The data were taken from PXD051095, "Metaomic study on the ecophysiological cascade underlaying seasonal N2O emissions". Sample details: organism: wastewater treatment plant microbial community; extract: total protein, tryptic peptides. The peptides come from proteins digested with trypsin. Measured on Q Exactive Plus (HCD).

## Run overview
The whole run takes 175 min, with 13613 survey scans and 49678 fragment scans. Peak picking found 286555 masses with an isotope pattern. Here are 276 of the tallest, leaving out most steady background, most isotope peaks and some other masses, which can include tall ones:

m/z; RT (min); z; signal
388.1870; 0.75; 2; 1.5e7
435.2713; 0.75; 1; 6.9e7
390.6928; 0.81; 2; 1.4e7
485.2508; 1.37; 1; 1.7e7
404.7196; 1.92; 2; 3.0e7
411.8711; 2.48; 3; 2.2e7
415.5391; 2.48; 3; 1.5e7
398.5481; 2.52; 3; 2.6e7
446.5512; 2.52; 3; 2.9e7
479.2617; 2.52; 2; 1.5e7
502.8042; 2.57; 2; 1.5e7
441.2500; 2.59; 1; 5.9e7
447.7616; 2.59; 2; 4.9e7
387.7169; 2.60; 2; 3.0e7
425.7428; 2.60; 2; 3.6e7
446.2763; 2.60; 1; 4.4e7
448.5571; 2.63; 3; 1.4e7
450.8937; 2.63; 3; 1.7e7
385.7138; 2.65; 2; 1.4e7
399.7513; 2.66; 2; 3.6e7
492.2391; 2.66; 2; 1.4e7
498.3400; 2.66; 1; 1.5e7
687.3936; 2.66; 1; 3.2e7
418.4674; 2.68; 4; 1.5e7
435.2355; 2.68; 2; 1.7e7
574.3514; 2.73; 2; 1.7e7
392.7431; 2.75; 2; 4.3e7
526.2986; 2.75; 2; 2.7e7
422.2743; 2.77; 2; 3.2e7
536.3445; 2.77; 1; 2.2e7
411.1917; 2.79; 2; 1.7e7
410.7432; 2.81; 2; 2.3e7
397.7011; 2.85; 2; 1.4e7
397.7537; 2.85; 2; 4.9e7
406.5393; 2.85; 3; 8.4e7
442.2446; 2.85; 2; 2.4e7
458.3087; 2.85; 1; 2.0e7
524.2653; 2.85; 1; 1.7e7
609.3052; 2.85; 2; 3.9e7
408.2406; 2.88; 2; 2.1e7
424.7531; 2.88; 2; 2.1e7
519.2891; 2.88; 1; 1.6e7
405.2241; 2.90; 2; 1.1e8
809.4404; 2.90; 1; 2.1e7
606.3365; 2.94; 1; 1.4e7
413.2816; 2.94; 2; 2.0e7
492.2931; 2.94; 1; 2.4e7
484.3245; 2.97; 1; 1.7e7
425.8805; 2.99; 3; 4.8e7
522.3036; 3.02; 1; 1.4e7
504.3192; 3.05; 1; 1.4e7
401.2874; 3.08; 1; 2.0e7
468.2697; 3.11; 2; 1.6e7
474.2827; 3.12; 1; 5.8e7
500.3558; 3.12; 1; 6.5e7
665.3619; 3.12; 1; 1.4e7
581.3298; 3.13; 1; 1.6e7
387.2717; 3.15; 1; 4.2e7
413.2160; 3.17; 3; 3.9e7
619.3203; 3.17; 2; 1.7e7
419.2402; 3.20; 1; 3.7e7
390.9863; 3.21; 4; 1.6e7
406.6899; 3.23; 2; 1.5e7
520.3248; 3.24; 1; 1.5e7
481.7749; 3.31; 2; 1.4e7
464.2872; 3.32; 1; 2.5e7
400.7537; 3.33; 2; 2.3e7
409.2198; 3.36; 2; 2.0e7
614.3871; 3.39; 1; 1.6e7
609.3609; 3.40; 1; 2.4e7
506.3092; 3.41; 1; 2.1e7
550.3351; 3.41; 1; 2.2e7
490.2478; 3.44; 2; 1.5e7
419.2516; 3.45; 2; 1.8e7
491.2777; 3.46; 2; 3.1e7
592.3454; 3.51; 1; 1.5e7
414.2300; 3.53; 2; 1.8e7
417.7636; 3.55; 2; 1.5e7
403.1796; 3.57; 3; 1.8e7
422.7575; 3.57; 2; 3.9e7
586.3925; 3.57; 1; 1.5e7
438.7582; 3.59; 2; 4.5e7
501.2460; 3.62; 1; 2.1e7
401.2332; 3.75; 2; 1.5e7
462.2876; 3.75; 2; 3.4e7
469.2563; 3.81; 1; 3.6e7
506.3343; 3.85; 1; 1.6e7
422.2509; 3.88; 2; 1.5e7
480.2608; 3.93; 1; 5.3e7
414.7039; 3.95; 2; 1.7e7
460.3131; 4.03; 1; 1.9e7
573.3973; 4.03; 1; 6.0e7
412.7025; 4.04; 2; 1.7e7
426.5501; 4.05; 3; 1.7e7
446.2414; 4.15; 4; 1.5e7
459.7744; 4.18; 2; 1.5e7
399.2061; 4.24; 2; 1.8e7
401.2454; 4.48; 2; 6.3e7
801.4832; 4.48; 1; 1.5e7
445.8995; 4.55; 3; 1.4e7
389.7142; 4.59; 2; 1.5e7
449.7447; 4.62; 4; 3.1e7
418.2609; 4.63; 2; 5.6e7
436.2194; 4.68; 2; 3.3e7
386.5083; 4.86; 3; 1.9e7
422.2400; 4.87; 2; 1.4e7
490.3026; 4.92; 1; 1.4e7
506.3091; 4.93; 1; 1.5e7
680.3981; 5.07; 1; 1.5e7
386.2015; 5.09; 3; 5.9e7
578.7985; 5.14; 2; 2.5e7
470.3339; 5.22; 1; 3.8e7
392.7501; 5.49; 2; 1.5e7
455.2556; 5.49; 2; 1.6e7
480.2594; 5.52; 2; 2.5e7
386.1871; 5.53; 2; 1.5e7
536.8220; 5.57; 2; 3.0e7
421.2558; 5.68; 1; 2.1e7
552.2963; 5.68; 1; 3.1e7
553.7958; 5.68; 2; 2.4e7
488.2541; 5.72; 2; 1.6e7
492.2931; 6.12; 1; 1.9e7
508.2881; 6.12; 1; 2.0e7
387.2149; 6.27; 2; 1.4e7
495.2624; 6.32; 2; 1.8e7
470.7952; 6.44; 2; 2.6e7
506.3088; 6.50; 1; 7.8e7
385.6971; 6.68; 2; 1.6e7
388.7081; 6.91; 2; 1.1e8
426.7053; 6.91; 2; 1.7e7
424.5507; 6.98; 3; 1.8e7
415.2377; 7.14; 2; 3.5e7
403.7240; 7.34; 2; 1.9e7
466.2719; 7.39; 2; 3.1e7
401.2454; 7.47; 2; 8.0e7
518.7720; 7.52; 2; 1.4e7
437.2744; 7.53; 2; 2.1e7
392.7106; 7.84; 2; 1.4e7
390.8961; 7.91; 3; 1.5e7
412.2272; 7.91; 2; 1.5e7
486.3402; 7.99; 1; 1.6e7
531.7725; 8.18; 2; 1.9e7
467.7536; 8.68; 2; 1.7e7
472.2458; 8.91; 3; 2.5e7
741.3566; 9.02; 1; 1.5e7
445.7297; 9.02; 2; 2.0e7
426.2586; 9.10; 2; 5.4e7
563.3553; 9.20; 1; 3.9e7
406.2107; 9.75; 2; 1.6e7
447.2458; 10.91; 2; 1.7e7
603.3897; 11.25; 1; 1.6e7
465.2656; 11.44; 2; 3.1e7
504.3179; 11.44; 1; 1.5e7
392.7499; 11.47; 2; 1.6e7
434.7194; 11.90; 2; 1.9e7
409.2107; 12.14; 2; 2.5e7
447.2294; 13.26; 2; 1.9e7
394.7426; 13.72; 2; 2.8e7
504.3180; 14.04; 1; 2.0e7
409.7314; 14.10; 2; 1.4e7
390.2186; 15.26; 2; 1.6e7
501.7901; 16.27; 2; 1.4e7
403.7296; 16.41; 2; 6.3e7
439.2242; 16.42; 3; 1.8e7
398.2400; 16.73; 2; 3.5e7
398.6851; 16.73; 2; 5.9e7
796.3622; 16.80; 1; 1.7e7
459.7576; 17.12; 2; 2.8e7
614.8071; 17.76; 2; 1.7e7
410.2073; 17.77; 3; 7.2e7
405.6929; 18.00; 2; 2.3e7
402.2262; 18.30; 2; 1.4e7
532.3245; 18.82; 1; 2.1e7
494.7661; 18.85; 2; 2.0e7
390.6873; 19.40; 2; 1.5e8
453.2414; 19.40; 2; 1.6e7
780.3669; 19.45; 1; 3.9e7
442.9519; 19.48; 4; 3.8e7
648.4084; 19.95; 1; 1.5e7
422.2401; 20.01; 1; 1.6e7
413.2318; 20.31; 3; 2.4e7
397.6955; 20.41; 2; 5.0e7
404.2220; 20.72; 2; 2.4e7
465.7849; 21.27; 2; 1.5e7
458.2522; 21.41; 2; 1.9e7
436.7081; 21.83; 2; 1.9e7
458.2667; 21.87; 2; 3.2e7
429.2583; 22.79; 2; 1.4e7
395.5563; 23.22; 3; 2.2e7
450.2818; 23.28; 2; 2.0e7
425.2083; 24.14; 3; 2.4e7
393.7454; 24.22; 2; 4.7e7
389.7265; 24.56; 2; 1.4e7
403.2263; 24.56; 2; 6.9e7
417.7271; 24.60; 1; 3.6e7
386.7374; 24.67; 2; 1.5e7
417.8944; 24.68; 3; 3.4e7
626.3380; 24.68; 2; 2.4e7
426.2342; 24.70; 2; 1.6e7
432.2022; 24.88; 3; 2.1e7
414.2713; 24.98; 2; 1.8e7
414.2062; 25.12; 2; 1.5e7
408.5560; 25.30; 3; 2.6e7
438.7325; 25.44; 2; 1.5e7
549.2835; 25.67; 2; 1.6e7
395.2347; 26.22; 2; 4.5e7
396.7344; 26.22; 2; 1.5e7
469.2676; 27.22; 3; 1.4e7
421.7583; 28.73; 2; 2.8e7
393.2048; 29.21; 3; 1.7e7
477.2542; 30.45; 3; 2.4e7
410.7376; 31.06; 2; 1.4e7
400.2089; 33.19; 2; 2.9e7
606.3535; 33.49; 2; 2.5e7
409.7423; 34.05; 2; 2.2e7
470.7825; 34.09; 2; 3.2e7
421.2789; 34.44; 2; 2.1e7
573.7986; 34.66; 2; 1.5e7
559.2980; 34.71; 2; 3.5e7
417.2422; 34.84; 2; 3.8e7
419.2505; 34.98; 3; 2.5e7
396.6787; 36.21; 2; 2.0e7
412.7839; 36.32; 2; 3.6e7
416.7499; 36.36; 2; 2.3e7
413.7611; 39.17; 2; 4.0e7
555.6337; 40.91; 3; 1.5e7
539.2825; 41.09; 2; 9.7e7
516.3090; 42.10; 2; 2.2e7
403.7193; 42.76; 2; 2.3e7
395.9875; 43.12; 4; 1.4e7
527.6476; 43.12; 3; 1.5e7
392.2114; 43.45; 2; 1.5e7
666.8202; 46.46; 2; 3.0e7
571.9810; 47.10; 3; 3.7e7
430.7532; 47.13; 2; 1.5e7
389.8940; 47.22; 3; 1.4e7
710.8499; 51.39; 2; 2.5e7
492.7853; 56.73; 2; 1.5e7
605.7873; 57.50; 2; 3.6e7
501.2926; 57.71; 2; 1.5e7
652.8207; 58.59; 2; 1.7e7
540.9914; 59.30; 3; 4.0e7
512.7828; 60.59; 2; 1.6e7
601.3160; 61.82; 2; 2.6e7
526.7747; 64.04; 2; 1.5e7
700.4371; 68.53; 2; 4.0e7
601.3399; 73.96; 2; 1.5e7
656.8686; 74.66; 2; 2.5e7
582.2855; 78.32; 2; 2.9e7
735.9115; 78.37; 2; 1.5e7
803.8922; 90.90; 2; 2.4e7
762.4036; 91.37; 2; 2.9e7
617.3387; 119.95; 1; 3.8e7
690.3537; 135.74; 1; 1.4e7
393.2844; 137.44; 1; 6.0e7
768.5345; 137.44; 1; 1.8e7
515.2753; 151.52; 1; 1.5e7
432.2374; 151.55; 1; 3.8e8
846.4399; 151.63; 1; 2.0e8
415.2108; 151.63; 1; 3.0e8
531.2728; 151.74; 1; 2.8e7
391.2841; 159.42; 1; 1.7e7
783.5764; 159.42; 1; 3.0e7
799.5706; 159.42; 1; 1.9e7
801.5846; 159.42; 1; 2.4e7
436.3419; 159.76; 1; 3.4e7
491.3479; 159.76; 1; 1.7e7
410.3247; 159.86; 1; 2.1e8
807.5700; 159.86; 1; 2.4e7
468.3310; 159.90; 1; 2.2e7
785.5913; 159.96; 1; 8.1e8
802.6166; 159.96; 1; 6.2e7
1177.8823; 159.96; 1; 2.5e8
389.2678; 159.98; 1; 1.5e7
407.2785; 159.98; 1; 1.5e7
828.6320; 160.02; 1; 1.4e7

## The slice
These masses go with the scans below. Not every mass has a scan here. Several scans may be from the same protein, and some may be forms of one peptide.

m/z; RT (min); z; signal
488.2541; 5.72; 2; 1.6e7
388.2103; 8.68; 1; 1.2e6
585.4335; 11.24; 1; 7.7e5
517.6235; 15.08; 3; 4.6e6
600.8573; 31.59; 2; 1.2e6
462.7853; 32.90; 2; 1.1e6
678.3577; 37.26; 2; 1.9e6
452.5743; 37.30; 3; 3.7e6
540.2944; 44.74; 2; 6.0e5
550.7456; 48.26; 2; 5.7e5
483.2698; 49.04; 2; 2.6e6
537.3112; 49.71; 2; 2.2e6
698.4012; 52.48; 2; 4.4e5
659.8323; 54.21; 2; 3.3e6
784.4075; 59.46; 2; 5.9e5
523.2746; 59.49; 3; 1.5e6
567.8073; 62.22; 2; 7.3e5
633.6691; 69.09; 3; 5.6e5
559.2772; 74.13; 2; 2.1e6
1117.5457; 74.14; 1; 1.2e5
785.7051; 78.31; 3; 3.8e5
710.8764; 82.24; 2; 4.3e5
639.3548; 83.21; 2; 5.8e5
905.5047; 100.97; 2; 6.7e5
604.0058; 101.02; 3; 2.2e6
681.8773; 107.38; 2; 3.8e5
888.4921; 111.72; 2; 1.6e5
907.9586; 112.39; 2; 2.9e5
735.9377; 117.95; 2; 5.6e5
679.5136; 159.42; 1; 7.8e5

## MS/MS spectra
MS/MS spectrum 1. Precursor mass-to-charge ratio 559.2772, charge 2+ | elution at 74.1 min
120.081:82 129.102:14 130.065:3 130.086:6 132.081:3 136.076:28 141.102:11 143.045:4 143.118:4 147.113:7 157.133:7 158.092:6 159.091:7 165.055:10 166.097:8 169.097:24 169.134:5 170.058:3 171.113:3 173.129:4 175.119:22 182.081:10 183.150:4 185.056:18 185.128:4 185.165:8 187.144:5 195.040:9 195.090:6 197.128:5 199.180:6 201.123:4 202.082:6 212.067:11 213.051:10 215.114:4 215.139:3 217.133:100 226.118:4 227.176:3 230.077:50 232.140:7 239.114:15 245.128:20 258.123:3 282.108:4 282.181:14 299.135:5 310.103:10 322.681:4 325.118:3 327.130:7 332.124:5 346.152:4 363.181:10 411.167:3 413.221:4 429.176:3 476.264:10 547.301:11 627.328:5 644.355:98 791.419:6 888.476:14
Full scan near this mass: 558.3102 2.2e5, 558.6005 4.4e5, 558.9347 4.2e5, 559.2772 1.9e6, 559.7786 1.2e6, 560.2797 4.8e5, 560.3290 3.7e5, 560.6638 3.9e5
Annotation:
mz,ion
175.12,y1
232.14,y2
363.18,y3
476.26,y4
547.30,y5
644.36,y6
322.68,y6²⁺
791.42,y7
888.48,y8
230.08,b2
327.13,b3
158.09,y1-NH3
215.11,y2-NH3
346.15,y3-NH3
627.33,y6-NH3
212.07,b2-H2O
213.05,b2-NH3
310.10,b3-NH3
202.08,a2
299.14,a3
141.10,int. PA-CO
157.13,int. AI-CO
169.10,int. PA
185.13,int. AI
217.13,int. PF-CO
245.13,int. PF
282.18,int. PAI
413.22,int. PFPA
120.08,F immonium
Interpretation: DNPFPAIMGR, probability 99%

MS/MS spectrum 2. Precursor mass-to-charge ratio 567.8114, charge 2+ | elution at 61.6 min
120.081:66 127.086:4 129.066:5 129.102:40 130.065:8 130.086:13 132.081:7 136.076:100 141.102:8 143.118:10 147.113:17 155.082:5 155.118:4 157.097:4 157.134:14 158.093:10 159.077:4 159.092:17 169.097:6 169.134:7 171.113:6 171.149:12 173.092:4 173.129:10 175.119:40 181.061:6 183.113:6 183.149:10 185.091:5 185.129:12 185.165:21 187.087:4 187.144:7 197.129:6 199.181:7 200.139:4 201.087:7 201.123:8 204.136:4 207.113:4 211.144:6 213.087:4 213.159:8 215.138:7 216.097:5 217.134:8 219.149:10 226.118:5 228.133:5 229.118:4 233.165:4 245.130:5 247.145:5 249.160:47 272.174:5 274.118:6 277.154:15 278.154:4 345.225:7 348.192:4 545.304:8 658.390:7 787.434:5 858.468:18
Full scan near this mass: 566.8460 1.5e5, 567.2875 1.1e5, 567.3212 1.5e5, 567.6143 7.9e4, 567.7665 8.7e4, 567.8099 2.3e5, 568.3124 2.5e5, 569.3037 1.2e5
Annotation:
mz,ion
175.12,y1
345.23,y3
545.30,y5
658.39,y6
787.43,y7
858.47,y8
277.15,b2
348.19,b3
158.09,y1-NH3
249.16,a2
136.08,Y immonium
Interpretation: YLAEIAEAVR, probability 99%

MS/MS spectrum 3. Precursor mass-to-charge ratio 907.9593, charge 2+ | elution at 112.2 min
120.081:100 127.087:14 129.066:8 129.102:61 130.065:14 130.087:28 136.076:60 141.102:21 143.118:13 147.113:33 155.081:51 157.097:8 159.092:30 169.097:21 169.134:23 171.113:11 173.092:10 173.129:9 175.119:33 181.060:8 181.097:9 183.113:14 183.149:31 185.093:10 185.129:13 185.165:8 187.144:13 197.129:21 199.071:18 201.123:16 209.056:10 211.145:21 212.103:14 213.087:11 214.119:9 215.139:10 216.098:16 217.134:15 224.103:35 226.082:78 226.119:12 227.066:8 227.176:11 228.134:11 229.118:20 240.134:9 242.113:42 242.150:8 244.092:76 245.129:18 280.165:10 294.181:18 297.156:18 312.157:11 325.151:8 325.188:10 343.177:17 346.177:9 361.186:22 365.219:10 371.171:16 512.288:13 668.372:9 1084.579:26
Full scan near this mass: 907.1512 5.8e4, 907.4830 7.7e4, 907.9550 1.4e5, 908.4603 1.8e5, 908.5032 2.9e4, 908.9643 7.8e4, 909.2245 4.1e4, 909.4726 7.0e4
Annotation:
mz,ion
147.11,y1
294.18,y2
365.22,y3
512.29,y4
668.37,y6
1084.58,y10
244.09,b2
129.10,y1-H2O
130.09,y1-NH3
226.08,b2-H2O
227.07,b2-NH3
325.15,b3-H2O
216.10,a2
224.10,int. PGS-H2O
228.13,int. AGV
242.11,int. PGS
346.18,int. PFT
120.08,F immonium
Interpretation: ENVPGSFPFTAGVFAFK, probability 90%

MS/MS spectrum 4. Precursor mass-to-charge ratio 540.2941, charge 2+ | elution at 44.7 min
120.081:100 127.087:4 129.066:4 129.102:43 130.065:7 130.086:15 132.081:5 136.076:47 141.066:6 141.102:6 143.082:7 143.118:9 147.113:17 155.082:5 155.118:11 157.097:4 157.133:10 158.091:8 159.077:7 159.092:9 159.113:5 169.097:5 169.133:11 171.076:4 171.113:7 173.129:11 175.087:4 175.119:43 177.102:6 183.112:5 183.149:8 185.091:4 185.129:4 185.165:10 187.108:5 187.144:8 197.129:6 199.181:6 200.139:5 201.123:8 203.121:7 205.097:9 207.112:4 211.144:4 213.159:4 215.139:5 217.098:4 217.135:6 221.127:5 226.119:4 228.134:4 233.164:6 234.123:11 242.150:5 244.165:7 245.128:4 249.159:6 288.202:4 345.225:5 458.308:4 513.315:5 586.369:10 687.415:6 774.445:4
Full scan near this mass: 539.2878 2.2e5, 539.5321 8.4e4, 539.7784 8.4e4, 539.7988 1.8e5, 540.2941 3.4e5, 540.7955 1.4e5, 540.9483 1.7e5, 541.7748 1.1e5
Annotation:
mz,ion
175.12,y1
288.20,y2
345.23,y3
458.31,y4
586.37,y6
687.42,y7
774.45,y8
205.10,b2
158.09,y1-NH3
177.10,a2
242.15,int. GAL
120.08,F immonium
Interpretation: FGTSTGALGIR, probability 99%

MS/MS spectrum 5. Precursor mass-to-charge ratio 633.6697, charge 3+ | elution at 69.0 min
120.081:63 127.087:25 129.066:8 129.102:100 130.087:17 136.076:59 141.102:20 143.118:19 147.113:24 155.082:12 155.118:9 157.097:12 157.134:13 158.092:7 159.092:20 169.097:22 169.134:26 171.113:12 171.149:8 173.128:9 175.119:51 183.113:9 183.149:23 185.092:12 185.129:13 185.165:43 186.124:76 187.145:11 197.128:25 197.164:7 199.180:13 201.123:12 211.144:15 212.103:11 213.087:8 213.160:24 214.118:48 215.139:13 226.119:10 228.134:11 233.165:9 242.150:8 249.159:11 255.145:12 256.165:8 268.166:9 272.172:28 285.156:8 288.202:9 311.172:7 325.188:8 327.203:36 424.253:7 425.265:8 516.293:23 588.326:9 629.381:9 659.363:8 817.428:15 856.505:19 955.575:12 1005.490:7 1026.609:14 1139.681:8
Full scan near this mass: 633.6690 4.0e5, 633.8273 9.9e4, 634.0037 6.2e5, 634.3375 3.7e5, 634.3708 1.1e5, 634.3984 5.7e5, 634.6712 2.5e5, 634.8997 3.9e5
Annotation:
mz,ion
175.12,y1
288.20,y2
425.27,y3
588.33,y4
659.36,y5
817.43,y7
1005.49,y9
214.12,b2
327.20,b3
158.09,y1-NH3
186.12,a2
226.12,int. AGP
228.13,int. VGA
256.17,int. VVG
285.16,int. VGAG
136.08,Y immonium
Interpretation: NVLVVGAGPSGMSAAYHLR, probability 99%

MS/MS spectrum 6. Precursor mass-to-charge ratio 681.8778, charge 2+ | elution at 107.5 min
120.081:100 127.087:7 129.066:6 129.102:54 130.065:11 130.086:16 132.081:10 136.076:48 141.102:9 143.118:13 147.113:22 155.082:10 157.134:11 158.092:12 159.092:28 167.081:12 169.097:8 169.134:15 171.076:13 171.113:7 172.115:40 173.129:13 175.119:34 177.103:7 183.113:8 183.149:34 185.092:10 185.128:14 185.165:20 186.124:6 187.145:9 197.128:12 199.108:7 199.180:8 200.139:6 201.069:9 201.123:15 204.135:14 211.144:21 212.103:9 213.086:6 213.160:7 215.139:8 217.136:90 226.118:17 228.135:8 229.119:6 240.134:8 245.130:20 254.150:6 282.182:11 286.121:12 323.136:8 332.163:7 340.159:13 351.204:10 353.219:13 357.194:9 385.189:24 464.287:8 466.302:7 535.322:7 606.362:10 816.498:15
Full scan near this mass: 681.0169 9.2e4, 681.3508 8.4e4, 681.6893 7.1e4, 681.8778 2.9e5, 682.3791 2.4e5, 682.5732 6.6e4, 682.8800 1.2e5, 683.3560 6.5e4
Annotation:
mz,ion
147.11,y1
204.14,y2
351.20,y3
464.29,y4
535.32,y5
606.36,y6
816.50,y8
245.13,b2
332.16,b3
129.10,y1-H2O
130.09,y1-NH3
186.12,y2-H2O
217.14,a2
282.18,int. PIA
353.22,int. PIAA
466.30,int. PIAAL
120.08,F immonium
Interpretation: MLSTNPIAALFGK, probability 99%

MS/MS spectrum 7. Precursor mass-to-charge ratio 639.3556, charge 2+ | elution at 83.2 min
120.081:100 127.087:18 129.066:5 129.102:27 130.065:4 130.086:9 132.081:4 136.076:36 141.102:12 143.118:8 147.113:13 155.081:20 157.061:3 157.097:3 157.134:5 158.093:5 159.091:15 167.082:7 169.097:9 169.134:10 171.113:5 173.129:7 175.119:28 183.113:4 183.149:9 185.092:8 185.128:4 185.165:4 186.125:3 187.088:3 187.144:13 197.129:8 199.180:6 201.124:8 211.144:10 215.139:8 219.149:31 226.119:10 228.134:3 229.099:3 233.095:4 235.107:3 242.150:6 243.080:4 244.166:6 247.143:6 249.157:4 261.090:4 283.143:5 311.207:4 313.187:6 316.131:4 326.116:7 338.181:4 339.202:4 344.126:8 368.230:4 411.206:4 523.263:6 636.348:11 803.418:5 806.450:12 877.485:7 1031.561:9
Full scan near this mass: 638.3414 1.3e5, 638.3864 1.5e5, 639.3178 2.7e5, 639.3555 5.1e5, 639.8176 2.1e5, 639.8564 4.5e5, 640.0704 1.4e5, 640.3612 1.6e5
Annotation:
mz,ion
175.12,y1
338.18,y2
523.26,y4
636.35,y5
806.45,y7
877.49,y8
1031.56,y10
247.14,b2
158.09,y1-NH3
219.15,a2
127.09,int. GP-CO
129.07,int. AG
129.10,int. VG-CO
141.10,int. PA-CO
143.12,int. GL-CO
155.08,int. GP
157.10,int. VG
169.10,int. PA
171.11,int. GL
226.12,int. GPA
228.13,int. LN
235.11,int. AY
242.15,int. AGL
339.20,int. PAGL
120.08,F immonium
136.08,Y immonium
Interpretation: FVGPAGLLNAYR, probability 99%

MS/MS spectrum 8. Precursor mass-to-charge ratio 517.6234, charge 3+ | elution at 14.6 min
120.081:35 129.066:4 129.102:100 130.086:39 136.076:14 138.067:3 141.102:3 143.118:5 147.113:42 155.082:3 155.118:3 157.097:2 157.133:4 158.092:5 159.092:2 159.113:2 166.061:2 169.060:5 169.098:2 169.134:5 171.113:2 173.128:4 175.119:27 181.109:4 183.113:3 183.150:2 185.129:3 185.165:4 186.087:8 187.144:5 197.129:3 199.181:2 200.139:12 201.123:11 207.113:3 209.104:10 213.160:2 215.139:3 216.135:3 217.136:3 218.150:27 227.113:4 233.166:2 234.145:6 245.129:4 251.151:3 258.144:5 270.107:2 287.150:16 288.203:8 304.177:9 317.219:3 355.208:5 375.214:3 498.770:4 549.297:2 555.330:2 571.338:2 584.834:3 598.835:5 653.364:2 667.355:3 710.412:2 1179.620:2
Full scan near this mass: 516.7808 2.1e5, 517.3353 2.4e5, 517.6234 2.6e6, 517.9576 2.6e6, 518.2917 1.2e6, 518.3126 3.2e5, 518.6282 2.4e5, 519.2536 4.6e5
Annotation:
mz,ion
147.11,y1
218.15,y2
355.21,y3
555.33,y5
304.18,b2
375.21,b3
571.34,b5
498.77,b9²⁺
549.30,b10²⁺
598.84,b11²⁺
667.36,b12²⁺
129.10,y1-H2O
130.09,y1-NH3
200.14,y2-H2O
201.12,y2-NH3
287.15,b2-NH3
710.41,b6-NH3
1179.62,b11-NH3
141.10,int. AP-CO
155.08,int. PG
169.10,int. AP
169.13,int. PV-CO
181.11,int. HA-CO
197.13,int. PV
209.10,int. HA
270.11,int. PGD
120.08,F immonium
Interpretation: FRAPVRPGDTVHAK, probability 99%

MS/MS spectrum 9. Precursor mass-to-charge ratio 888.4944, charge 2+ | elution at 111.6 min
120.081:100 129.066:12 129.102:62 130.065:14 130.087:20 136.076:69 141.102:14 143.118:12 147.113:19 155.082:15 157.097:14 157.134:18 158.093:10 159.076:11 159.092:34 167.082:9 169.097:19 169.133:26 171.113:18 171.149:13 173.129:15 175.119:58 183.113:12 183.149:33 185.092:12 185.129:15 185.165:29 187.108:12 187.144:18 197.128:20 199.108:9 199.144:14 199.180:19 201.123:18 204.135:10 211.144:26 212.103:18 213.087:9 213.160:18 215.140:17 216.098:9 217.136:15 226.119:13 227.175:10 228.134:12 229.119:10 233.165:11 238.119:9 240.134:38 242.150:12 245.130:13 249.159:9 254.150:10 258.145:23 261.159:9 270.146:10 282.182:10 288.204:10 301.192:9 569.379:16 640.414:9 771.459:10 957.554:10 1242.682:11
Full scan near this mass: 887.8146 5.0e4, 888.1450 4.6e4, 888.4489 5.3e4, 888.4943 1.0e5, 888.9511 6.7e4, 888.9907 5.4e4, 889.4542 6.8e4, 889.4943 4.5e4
Annotation:
mz,ion
175.12,y1
288.20,y2
569.38,y5
640.41,y6
771.46,y7
957.55,y9
1242.68,y12
157.10,b2
258.15,b3
158.09,y1-NH3
240.13,b3-H2O
129.10,a2
282.18,int. APL
136.08,Y immonium
Interpretation: GVTLYGIDSVMAPLAIR, probability 99%

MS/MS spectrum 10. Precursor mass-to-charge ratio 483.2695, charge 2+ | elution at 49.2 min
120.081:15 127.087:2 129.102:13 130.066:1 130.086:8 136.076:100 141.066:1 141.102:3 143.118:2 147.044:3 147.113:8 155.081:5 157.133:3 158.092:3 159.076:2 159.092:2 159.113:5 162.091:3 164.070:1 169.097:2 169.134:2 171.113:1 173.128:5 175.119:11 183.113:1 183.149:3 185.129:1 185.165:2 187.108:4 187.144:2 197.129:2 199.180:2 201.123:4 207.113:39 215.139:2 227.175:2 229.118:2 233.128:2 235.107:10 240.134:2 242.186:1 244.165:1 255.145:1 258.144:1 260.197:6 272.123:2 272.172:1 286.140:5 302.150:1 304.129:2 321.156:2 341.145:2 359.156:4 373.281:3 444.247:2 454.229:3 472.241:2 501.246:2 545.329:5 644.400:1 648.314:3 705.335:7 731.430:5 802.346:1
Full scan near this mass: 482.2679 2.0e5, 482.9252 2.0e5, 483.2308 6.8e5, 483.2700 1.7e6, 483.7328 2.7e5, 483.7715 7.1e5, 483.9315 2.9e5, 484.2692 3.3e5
Annotation:
mz,ion
147.11,y1
260.20,y2
373.28,y3
545.33,y5
644.40,y6
731.43,y7
235.11,b2
129.10,y1-H2O
130.09,y1-NH3
242.19,y2-H2O
304.13,b3-H2O
207.11,a2
141.07,int. AS-H2O
159.08,int. AS
159.11,int. SV-CO
169.10,int. SV-H2O
187.11,int. SV
199.18,int. II-CO
201.12,int. DI-CO
227.18,int. II
229.12,int. DI
240.13,int. ASV-H2O
258.14,int. ASV
272.12,int. VGD
286.14,int. GDI
359.16,int. SVGD
136.08,Y immonium
Interpretation: YASVGDIIK, probability 99%

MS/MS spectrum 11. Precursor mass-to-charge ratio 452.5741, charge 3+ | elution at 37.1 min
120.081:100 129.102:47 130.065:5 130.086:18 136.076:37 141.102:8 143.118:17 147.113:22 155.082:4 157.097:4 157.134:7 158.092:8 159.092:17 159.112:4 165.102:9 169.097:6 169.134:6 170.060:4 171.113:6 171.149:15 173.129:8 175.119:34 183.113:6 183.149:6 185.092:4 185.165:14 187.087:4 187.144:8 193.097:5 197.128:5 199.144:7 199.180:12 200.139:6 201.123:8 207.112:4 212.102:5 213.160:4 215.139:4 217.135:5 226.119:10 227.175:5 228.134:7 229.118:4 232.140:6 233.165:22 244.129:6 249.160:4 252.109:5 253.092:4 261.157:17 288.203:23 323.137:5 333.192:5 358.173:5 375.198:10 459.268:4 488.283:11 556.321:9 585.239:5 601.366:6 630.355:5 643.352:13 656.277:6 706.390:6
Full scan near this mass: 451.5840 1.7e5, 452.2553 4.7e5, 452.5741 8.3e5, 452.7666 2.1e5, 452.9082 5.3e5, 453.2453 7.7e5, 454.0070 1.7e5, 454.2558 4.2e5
Annotation:
mz,ion
147.11,y1
261.16,y2
375.20,y3
488.28,y4
601.37,y5
585.24,b5
656.28,b6
129.10,y1-H2O
130.09,y1-NH3
244.13,y2-NH3
358.17,y3-NH3
120.08,F immonium
Interpretation: FDHNAAVLLNNK, probability 99%

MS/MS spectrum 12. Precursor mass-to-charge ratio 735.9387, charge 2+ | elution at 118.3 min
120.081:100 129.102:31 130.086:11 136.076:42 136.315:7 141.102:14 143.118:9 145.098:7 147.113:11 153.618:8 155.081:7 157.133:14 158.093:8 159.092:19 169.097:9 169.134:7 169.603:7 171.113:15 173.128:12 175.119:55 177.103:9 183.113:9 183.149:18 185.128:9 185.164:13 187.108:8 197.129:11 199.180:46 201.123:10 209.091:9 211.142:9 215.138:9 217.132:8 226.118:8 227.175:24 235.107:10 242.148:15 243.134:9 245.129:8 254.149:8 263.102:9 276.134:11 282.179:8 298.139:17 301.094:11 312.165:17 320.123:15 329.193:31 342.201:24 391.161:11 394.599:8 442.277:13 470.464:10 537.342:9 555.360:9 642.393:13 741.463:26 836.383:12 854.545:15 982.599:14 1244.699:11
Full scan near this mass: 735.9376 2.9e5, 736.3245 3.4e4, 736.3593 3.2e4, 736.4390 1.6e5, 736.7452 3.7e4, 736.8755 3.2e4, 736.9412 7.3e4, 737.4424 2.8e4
Annotation:
mz,ion
175.12,y1
329.19,y3
442.28,y4
555.36,y5
642.39,y6
741.46,y7
854.55,y8
982.60,y10
1244.70,y12
227.18,b2
342.20,b3
158.09,y1-NH3
312.17,y3-NH3
199.18,a2
155.08,int. PG
157.13,int. AI-CO
169.10,int. VS-H2O
173.13,int. SI-CO
183.11,int. SI-H2O
183.15,int. LP-CO
185.13,int. AI
187.11,int. VS
201.12,int. SI
211.14,int. LP
235.11,int. DF-CO
242.15,int. GAI
263.10,int. DF
276.13,int. FGA
320.12,int. DFG
391.16,int. DFGA
120.08,F immonium
Interpretation: LLDFGAIVSILPGR, probability 99%

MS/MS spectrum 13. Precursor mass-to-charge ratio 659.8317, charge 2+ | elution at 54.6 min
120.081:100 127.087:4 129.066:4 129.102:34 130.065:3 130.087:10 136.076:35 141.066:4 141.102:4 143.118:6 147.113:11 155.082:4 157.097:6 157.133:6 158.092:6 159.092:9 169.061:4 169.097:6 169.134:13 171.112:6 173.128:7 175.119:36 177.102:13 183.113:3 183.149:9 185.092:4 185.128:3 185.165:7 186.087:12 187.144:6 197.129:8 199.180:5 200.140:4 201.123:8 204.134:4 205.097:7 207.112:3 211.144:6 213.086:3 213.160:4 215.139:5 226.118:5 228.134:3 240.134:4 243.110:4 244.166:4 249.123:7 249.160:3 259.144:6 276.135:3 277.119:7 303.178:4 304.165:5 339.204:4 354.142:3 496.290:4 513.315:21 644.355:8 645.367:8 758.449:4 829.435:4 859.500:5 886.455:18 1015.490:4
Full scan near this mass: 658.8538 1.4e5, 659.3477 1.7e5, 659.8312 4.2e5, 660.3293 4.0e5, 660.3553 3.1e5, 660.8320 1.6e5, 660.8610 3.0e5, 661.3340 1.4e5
Annotation:
mz,ion
175.12,y1
303.18,y2
513.32,y4
644.36,y5
829.44,y7
886.46,y8
1015.49,y9
157.10,b2
304.17,b3
158.09,y1-NH3
496.29,y4-NH3
129.10,a2
177.10,int. GF-CO
183.15,int. PL-CO
186.09,int. GQ
205.10,int. GF
211.14,int. PL
243.11,int. GGQ
249.12,int. FE-CO
277.12,int. FE
339.20,int. PLQ
120.08,F immonium
Interpretation: VGFEGGQMPLQR, probability 98%

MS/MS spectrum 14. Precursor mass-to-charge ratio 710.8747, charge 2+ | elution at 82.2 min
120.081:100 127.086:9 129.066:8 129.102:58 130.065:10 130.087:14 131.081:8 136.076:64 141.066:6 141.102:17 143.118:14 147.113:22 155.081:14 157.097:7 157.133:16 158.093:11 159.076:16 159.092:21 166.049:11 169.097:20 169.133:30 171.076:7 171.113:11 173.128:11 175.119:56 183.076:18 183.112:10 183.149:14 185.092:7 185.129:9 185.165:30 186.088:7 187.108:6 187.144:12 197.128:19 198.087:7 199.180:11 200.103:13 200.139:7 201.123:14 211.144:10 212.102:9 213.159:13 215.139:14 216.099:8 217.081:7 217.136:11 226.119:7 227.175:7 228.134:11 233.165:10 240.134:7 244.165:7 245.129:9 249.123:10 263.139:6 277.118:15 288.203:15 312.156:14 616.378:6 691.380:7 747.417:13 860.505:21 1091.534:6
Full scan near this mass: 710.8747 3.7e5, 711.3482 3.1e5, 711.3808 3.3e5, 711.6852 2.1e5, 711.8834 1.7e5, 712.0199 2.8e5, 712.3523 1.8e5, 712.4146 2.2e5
Annotation:
mz,ion
175.12,y1
288.20,y2
616.38,y5
747.42,y6
860.51,y7
159.08,b2
158.09,y1-NH3
141.07,b2-H2O
131.08,a2
Interpretation: TGTDSVLMQSLLR, probability 50% or TGTDSVLMQSLIR, probability 50%

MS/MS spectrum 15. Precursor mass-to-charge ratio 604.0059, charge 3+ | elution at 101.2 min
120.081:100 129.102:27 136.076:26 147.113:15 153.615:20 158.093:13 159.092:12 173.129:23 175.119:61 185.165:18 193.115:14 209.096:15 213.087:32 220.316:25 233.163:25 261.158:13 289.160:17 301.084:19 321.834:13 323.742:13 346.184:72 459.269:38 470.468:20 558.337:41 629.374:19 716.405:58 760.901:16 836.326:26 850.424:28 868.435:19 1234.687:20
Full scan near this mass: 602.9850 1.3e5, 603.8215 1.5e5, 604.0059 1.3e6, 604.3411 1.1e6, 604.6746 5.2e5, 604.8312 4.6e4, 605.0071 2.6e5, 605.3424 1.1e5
Annotation:
mz,ion
175.12,y1
289.16,y2
346.18,y3
459.27,y4
558.34,y5
629.37,y6
716.41,y7
868.44,b9
158.09,y1-NH3
850.42,b9-H2O
Interpretation: IAHGMLSASLISAVLGNR, probability 90%

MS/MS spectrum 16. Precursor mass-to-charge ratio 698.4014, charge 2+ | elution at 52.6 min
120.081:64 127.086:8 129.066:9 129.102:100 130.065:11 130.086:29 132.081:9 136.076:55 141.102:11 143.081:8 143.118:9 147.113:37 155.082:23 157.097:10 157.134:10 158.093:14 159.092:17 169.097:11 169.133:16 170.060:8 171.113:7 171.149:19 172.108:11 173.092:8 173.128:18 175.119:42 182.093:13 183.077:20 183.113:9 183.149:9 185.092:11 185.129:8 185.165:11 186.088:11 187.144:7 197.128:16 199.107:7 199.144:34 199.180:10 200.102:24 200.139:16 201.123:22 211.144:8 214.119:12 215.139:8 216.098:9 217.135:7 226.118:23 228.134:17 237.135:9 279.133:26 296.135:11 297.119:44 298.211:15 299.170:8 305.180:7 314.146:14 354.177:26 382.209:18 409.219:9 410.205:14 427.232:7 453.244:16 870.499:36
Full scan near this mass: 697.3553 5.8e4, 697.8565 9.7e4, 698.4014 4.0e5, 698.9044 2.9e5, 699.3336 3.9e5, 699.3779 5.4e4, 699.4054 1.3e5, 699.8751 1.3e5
Annotation:
mz,ion
147.11,y1
305.18,y3
870.50,y8
200.10,b2
314.15,b3
427.23,b4
129.10,y1-H2O
130.09,y1-NH3
200.14,y2-H2O
201.12,y2-NH3
182.09,b2-H2O
183.08,b2-NH3
296.14,b3-H2O
297.12,b3-NH3
409.22,b4-H2O
410.21,b4-NH3
172.11,a2
299.17,int. ANL
354.18,int. PQQ
453.24,int. VPQQ
Interpretation: QANLVPQQVLSAK, probability 99%

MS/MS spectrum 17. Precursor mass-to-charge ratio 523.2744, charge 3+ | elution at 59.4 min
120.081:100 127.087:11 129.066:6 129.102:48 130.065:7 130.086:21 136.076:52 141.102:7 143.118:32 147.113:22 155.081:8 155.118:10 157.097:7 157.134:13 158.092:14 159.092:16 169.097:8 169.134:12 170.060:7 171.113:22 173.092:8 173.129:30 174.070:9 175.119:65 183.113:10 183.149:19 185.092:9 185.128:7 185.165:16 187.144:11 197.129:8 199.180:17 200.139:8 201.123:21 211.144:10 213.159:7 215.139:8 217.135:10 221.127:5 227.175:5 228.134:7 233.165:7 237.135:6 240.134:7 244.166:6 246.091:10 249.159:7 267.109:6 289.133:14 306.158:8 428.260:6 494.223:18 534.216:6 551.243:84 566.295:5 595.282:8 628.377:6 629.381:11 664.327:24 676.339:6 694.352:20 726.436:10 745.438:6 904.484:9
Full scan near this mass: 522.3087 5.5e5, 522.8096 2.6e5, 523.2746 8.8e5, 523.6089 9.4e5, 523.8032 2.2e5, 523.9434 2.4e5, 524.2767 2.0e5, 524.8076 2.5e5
Annotation:
mz,ion
175.12,y1
306.16,y2
494.22,y4
551.24,y5
664.33,y6
201.12,b2
566.30,b5
694.35,b7
904.48,b9
158.09,y1-NH3
289.13,y2-NH3
534.22,y5-NH3
183.11,b2-H2O
676.34,b7-H2O
173.13,a2
228.13,int. LGG
246.09,int. GGM
Interpretation: VTVHEAGPLLGGMMR, probability 99%

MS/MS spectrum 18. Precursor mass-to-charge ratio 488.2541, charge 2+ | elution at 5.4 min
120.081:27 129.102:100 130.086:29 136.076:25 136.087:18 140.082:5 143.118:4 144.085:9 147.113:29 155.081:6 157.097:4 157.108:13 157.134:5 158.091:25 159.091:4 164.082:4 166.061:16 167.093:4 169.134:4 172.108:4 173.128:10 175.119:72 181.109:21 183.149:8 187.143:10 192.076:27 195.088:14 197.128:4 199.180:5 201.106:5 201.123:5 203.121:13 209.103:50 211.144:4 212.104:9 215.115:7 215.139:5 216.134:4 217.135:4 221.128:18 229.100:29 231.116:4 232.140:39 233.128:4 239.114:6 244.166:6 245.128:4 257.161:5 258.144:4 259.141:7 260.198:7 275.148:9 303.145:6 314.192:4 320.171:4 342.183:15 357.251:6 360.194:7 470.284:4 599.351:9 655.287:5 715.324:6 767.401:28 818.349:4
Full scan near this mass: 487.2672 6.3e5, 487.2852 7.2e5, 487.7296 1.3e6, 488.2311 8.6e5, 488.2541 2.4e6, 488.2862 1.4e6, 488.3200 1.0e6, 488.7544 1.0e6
Annotation:
mz,ion
175.12,y1
767.40,y7
209.10,b2
157.11,y1-H2O
158.09,y1-NH3
259.14,y2-NH3
181.11,a2
120.08,F immonium
Interpretation: AHGSSLFTR, probability 75%

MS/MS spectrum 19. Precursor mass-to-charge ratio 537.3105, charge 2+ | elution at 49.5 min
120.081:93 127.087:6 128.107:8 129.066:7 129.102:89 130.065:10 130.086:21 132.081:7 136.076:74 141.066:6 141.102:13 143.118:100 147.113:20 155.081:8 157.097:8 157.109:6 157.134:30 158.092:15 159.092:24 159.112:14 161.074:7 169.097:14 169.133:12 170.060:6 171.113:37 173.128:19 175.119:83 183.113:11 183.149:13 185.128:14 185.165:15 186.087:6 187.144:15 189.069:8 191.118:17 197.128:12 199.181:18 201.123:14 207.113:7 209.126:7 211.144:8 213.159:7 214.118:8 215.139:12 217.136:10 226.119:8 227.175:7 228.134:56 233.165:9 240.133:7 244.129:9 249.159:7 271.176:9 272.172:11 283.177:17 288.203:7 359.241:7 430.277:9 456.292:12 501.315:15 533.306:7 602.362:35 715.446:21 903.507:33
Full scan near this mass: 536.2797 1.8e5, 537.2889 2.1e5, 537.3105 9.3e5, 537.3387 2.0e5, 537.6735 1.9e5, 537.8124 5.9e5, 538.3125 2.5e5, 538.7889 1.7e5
Annotation:
mz,ion
175.12,y1
288.20,y2
359.24,y3
430.28,y4
501.32,y5
602.36,y6
715.45,y7
903.51,y9
171.11,b2
228.13,b3
157.11,y1-H2O
158.09,y1-NH3
271.18,y2-NH3
143.12,a2
214.12,int. AAA
226.12,int. TAA-H2O
244.13,int. TAA
Interpretation: AVGMLTAAAIR, probability 75%

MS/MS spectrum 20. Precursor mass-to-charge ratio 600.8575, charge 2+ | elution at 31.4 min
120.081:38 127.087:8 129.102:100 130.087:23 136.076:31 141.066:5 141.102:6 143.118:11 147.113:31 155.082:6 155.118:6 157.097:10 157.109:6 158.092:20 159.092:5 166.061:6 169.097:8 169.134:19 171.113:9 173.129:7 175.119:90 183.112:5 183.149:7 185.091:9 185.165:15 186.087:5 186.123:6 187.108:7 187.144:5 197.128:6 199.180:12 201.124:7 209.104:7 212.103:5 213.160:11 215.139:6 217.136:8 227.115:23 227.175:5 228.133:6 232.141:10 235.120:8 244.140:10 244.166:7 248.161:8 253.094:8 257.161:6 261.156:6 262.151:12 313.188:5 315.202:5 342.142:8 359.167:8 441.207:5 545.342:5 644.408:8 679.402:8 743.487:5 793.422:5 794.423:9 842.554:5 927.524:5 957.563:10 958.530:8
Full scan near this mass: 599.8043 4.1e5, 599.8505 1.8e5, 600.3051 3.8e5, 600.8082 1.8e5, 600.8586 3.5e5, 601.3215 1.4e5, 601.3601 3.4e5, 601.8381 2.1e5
Annotation:
mz,ion
175.12,y1
545.34,y5
644.41,y6
743.49,y7
842.55,y8
957.56,y9
244.14,b2
359.17,b3
927.52,b9
157.11,y1-H2O
158.09,y1-NH3
257.16,y2-NH3
227.12,b2-NH3
342.14,b3-NH3
441.21,b4-NH3
Interpretation: SRDVVVLSAVR, probability 75%

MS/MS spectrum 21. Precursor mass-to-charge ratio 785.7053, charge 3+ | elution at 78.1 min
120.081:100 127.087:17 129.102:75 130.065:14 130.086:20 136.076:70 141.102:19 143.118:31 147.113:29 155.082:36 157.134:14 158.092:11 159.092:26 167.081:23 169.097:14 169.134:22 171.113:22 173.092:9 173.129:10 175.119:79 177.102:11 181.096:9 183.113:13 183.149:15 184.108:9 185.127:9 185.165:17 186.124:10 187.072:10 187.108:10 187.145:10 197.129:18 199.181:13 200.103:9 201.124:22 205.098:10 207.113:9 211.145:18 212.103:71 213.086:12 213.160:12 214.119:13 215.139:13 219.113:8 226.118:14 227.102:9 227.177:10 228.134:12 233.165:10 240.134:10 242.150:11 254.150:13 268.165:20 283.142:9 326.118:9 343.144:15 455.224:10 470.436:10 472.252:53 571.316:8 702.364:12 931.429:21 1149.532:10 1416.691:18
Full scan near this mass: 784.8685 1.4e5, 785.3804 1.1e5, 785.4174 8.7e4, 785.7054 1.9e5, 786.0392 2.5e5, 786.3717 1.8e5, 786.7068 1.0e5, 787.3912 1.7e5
Annotation:
mz,ion
175.12,y1
472.25,y4
571.32,y5
702.36,y6
931.43,y9
1149.53,y11
1416.69,y14
171.11,b2
268.17,b3
158.09,y1-NH3
455.22,y4-NH3
143.12,a2
283.14,int. APN
343.14,int. PNM
120.08,F immonium
Interpretation: VAPNMMTGHPGIFAGGDMVPAER, probability 90%

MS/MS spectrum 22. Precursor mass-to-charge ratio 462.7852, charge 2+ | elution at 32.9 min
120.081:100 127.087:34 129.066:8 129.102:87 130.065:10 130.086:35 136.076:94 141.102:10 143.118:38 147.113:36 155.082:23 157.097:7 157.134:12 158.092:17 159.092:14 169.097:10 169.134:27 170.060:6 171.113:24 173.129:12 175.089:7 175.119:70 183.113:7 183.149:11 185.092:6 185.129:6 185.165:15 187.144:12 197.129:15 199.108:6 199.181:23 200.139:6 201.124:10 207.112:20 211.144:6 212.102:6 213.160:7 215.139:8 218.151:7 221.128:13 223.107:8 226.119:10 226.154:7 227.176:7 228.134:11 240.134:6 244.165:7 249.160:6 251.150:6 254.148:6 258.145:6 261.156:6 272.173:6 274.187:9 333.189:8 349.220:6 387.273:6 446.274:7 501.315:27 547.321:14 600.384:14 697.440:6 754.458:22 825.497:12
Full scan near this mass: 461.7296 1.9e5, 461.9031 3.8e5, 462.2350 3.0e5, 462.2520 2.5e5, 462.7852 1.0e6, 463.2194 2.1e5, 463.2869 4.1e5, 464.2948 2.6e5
Annotation:
mz,ion
175.12,y1
274.19,y2
387.27,y3
501.32,y4
600.38,y5
697.44,y6
349.22,y6²⁺
754.46,y7
825.50,y8
171.11,b2
228.13,b3
158.09,y1-NH3
143.12,a2
200.14,a3
226.12,int. AGP
254.15,int. GPV
Interpretation: VAGPVNLVR, probability 99%

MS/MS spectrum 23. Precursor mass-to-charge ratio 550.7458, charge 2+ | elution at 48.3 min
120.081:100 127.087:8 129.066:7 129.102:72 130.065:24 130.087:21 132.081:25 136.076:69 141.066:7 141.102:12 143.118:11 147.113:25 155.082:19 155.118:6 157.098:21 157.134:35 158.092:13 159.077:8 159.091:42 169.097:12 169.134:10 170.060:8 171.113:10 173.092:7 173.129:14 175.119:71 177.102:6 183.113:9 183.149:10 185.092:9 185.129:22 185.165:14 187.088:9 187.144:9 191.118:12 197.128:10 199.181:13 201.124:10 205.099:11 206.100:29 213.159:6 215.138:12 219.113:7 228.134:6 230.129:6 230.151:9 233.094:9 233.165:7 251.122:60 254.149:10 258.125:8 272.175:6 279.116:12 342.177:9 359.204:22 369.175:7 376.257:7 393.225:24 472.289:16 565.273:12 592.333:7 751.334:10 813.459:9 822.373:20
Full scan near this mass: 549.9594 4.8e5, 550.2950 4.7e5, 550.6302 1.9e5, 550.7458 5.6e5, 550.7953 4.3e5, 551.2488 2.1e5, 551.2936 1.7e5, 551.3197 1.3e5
Annotation:
mz,ion
175.12,y1
393.23,y3
565.27,y5
751.33,y7
822.37,y8
279.12,b2
158.09,y1-NH3
251.12,a2
120.08,F immonium
Interpretation: MFAGEGDAFR, probability 75%

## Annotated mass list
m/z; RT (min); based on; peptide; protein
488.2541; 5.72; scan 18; AHGSSLFTR (uncertain); pnp, if the peptide is right
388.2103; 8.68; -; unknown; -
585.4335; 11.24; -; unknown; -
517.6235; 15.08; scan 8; FRAPVRPGDTVHAK; a variant or close relative of phaJ
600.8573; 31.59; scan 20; SRDVVVLSAVR (uncertain); -
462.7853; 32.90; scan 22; VAGPVNLVR; ppk
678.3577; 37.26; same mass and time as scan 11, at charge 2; FDHNAAVLLNNK; rplN
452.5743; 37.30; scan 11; FDHNAAVLLNNK; rplN
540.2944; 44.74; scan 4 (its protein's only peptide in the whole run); FGTSTGALGIR; Cytochrome c (A0ABX1TUU6) (rests on one peptide)
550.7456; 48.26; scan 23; MFAGEGDAFR (uncertain); icmF, if the peptide is right
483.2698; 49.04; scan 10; YASVGDIIK; a variant or close relative of rplN
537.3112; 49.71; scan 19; AVGMLTAAAIR (uncertain); -
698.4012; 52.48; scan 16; QANLVPQQVLSAK; rplO
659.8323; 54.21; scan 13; VGFEGGQMPLQR; rplO
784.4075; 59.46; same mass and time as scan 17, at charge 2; VTVHEAGPLLGGMMR; NADPH-dependent oxidoreductase with 4Fe-4S binding domain, in cluster with PFOR (A0A5S4ENZ2)
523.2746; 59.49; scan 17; VTVHEAGPLLGGMMR; NADPH-dependent oxidoreductase with 4Fe-4S binding domain, in cluster with PFOR (A0A5S4ENZ2)
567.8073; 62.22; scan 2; YLAEIAEAVR; a variant or close relative of icmF
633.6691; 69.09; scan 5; NVLVVGAGPSGMSAAYHLR; a variant or close relative of NADPH-dependent oxidoreductase with 4Fe-4S binding domain, in cluster with PFOR (A0A5S4ENZ2)
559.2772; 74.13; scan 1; DNPFPAIMGR; NADPH-dependent oxidoreductase with 4Fe-4S binding domain, in cluster with PFOR (A0A5S4ENZ2)
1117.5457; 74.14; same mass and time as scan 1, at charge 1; DNPFPAIMGR; NADPH-dependent oxidoreductase with 4Fe-4S binding domain, in cluster with PFOR (A0A5S4ENZ2)
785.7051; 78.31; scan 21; VAPNMMTGHPGIFAGGDMVPAER; a variant or close relative of NADPH-dependent oxidoreductase with 4Fe-4S binding domain, in cluster with PFOR (A0A5S4ENZ2)
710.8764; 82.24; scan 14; TGTDSVLMQSLLR (I or L uncertain); ppk
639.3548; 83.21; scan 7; FVGPAGLLNAYR; Succinate dehydrogenase iron-sulfur subunit (A0A5S4EP79)
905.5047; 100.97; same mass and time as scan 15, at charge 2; IAHGMLSASLISAVLGNR; phaJ
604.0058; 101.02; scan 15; IAHGMLSASLISAVLGNR; phaJ
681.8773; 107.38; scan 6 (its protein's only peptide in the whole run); MLSTNPIAALFGK; TIGR00153 family protein (A0A6A7RUE9) (rests on one peptide)
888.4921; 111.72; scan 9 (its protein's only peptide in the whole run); GVTLYGIDSVMAPLAIR; Alcohol dehydrogenase (A0A6A7RPW2) (rests on one peptide)
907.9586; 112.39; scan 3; ENVPGSFPFTAGVFAFK; icmF
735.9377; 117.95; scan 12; LLDFGAIVSILPGR; pnp
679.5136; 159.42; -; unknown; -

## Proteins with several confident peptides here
- Scans 1, 5, 17 and 21: 4 peptides of NADPH-dependent oxidoreductase with 4Fe-4S binding domain, in cluster with PFOR (ACCUM_3590, A0A5S4ENZ2, Candidatus Accumulibacter) or of its close relatives.
- Scans 2 and 3: 2 peptides of Fused isobutyryl-CoA mutase (icmF, A0A5S4ELZ7, Candidatus Accumulibacter) or of its close relatives. Scan 23 may belong here too.
- Scans 8 and 15: 2 peptides of (R)-specific enoyl-CoA hydratase (phaJ, A0A080LVX2, Candidatus Accumulibacter) or of its close relatives.
- Scans 10 and 11: 2 peptides of Large ribosomal subunit protein uL14 (rplN, A0A6A7RWQ8, Candidatus Accumulibacter) or of its close relatives.
- Scans 13 and 16: 2 peptides of Large ribosomal subunit protein uL15 (rplO, A0A6A7RY91, Candidatus Accumulibacter). These scans cover residues 48-59 and 97-109 of its 144 residues.
- Scans 14 and 22: 2 peptides of Polyphosphate kinase (ppk, A0A5S4FC80, Candidatus Accumulibacter). These scans cover residues 309-317 and 393-405 of its 706 residues.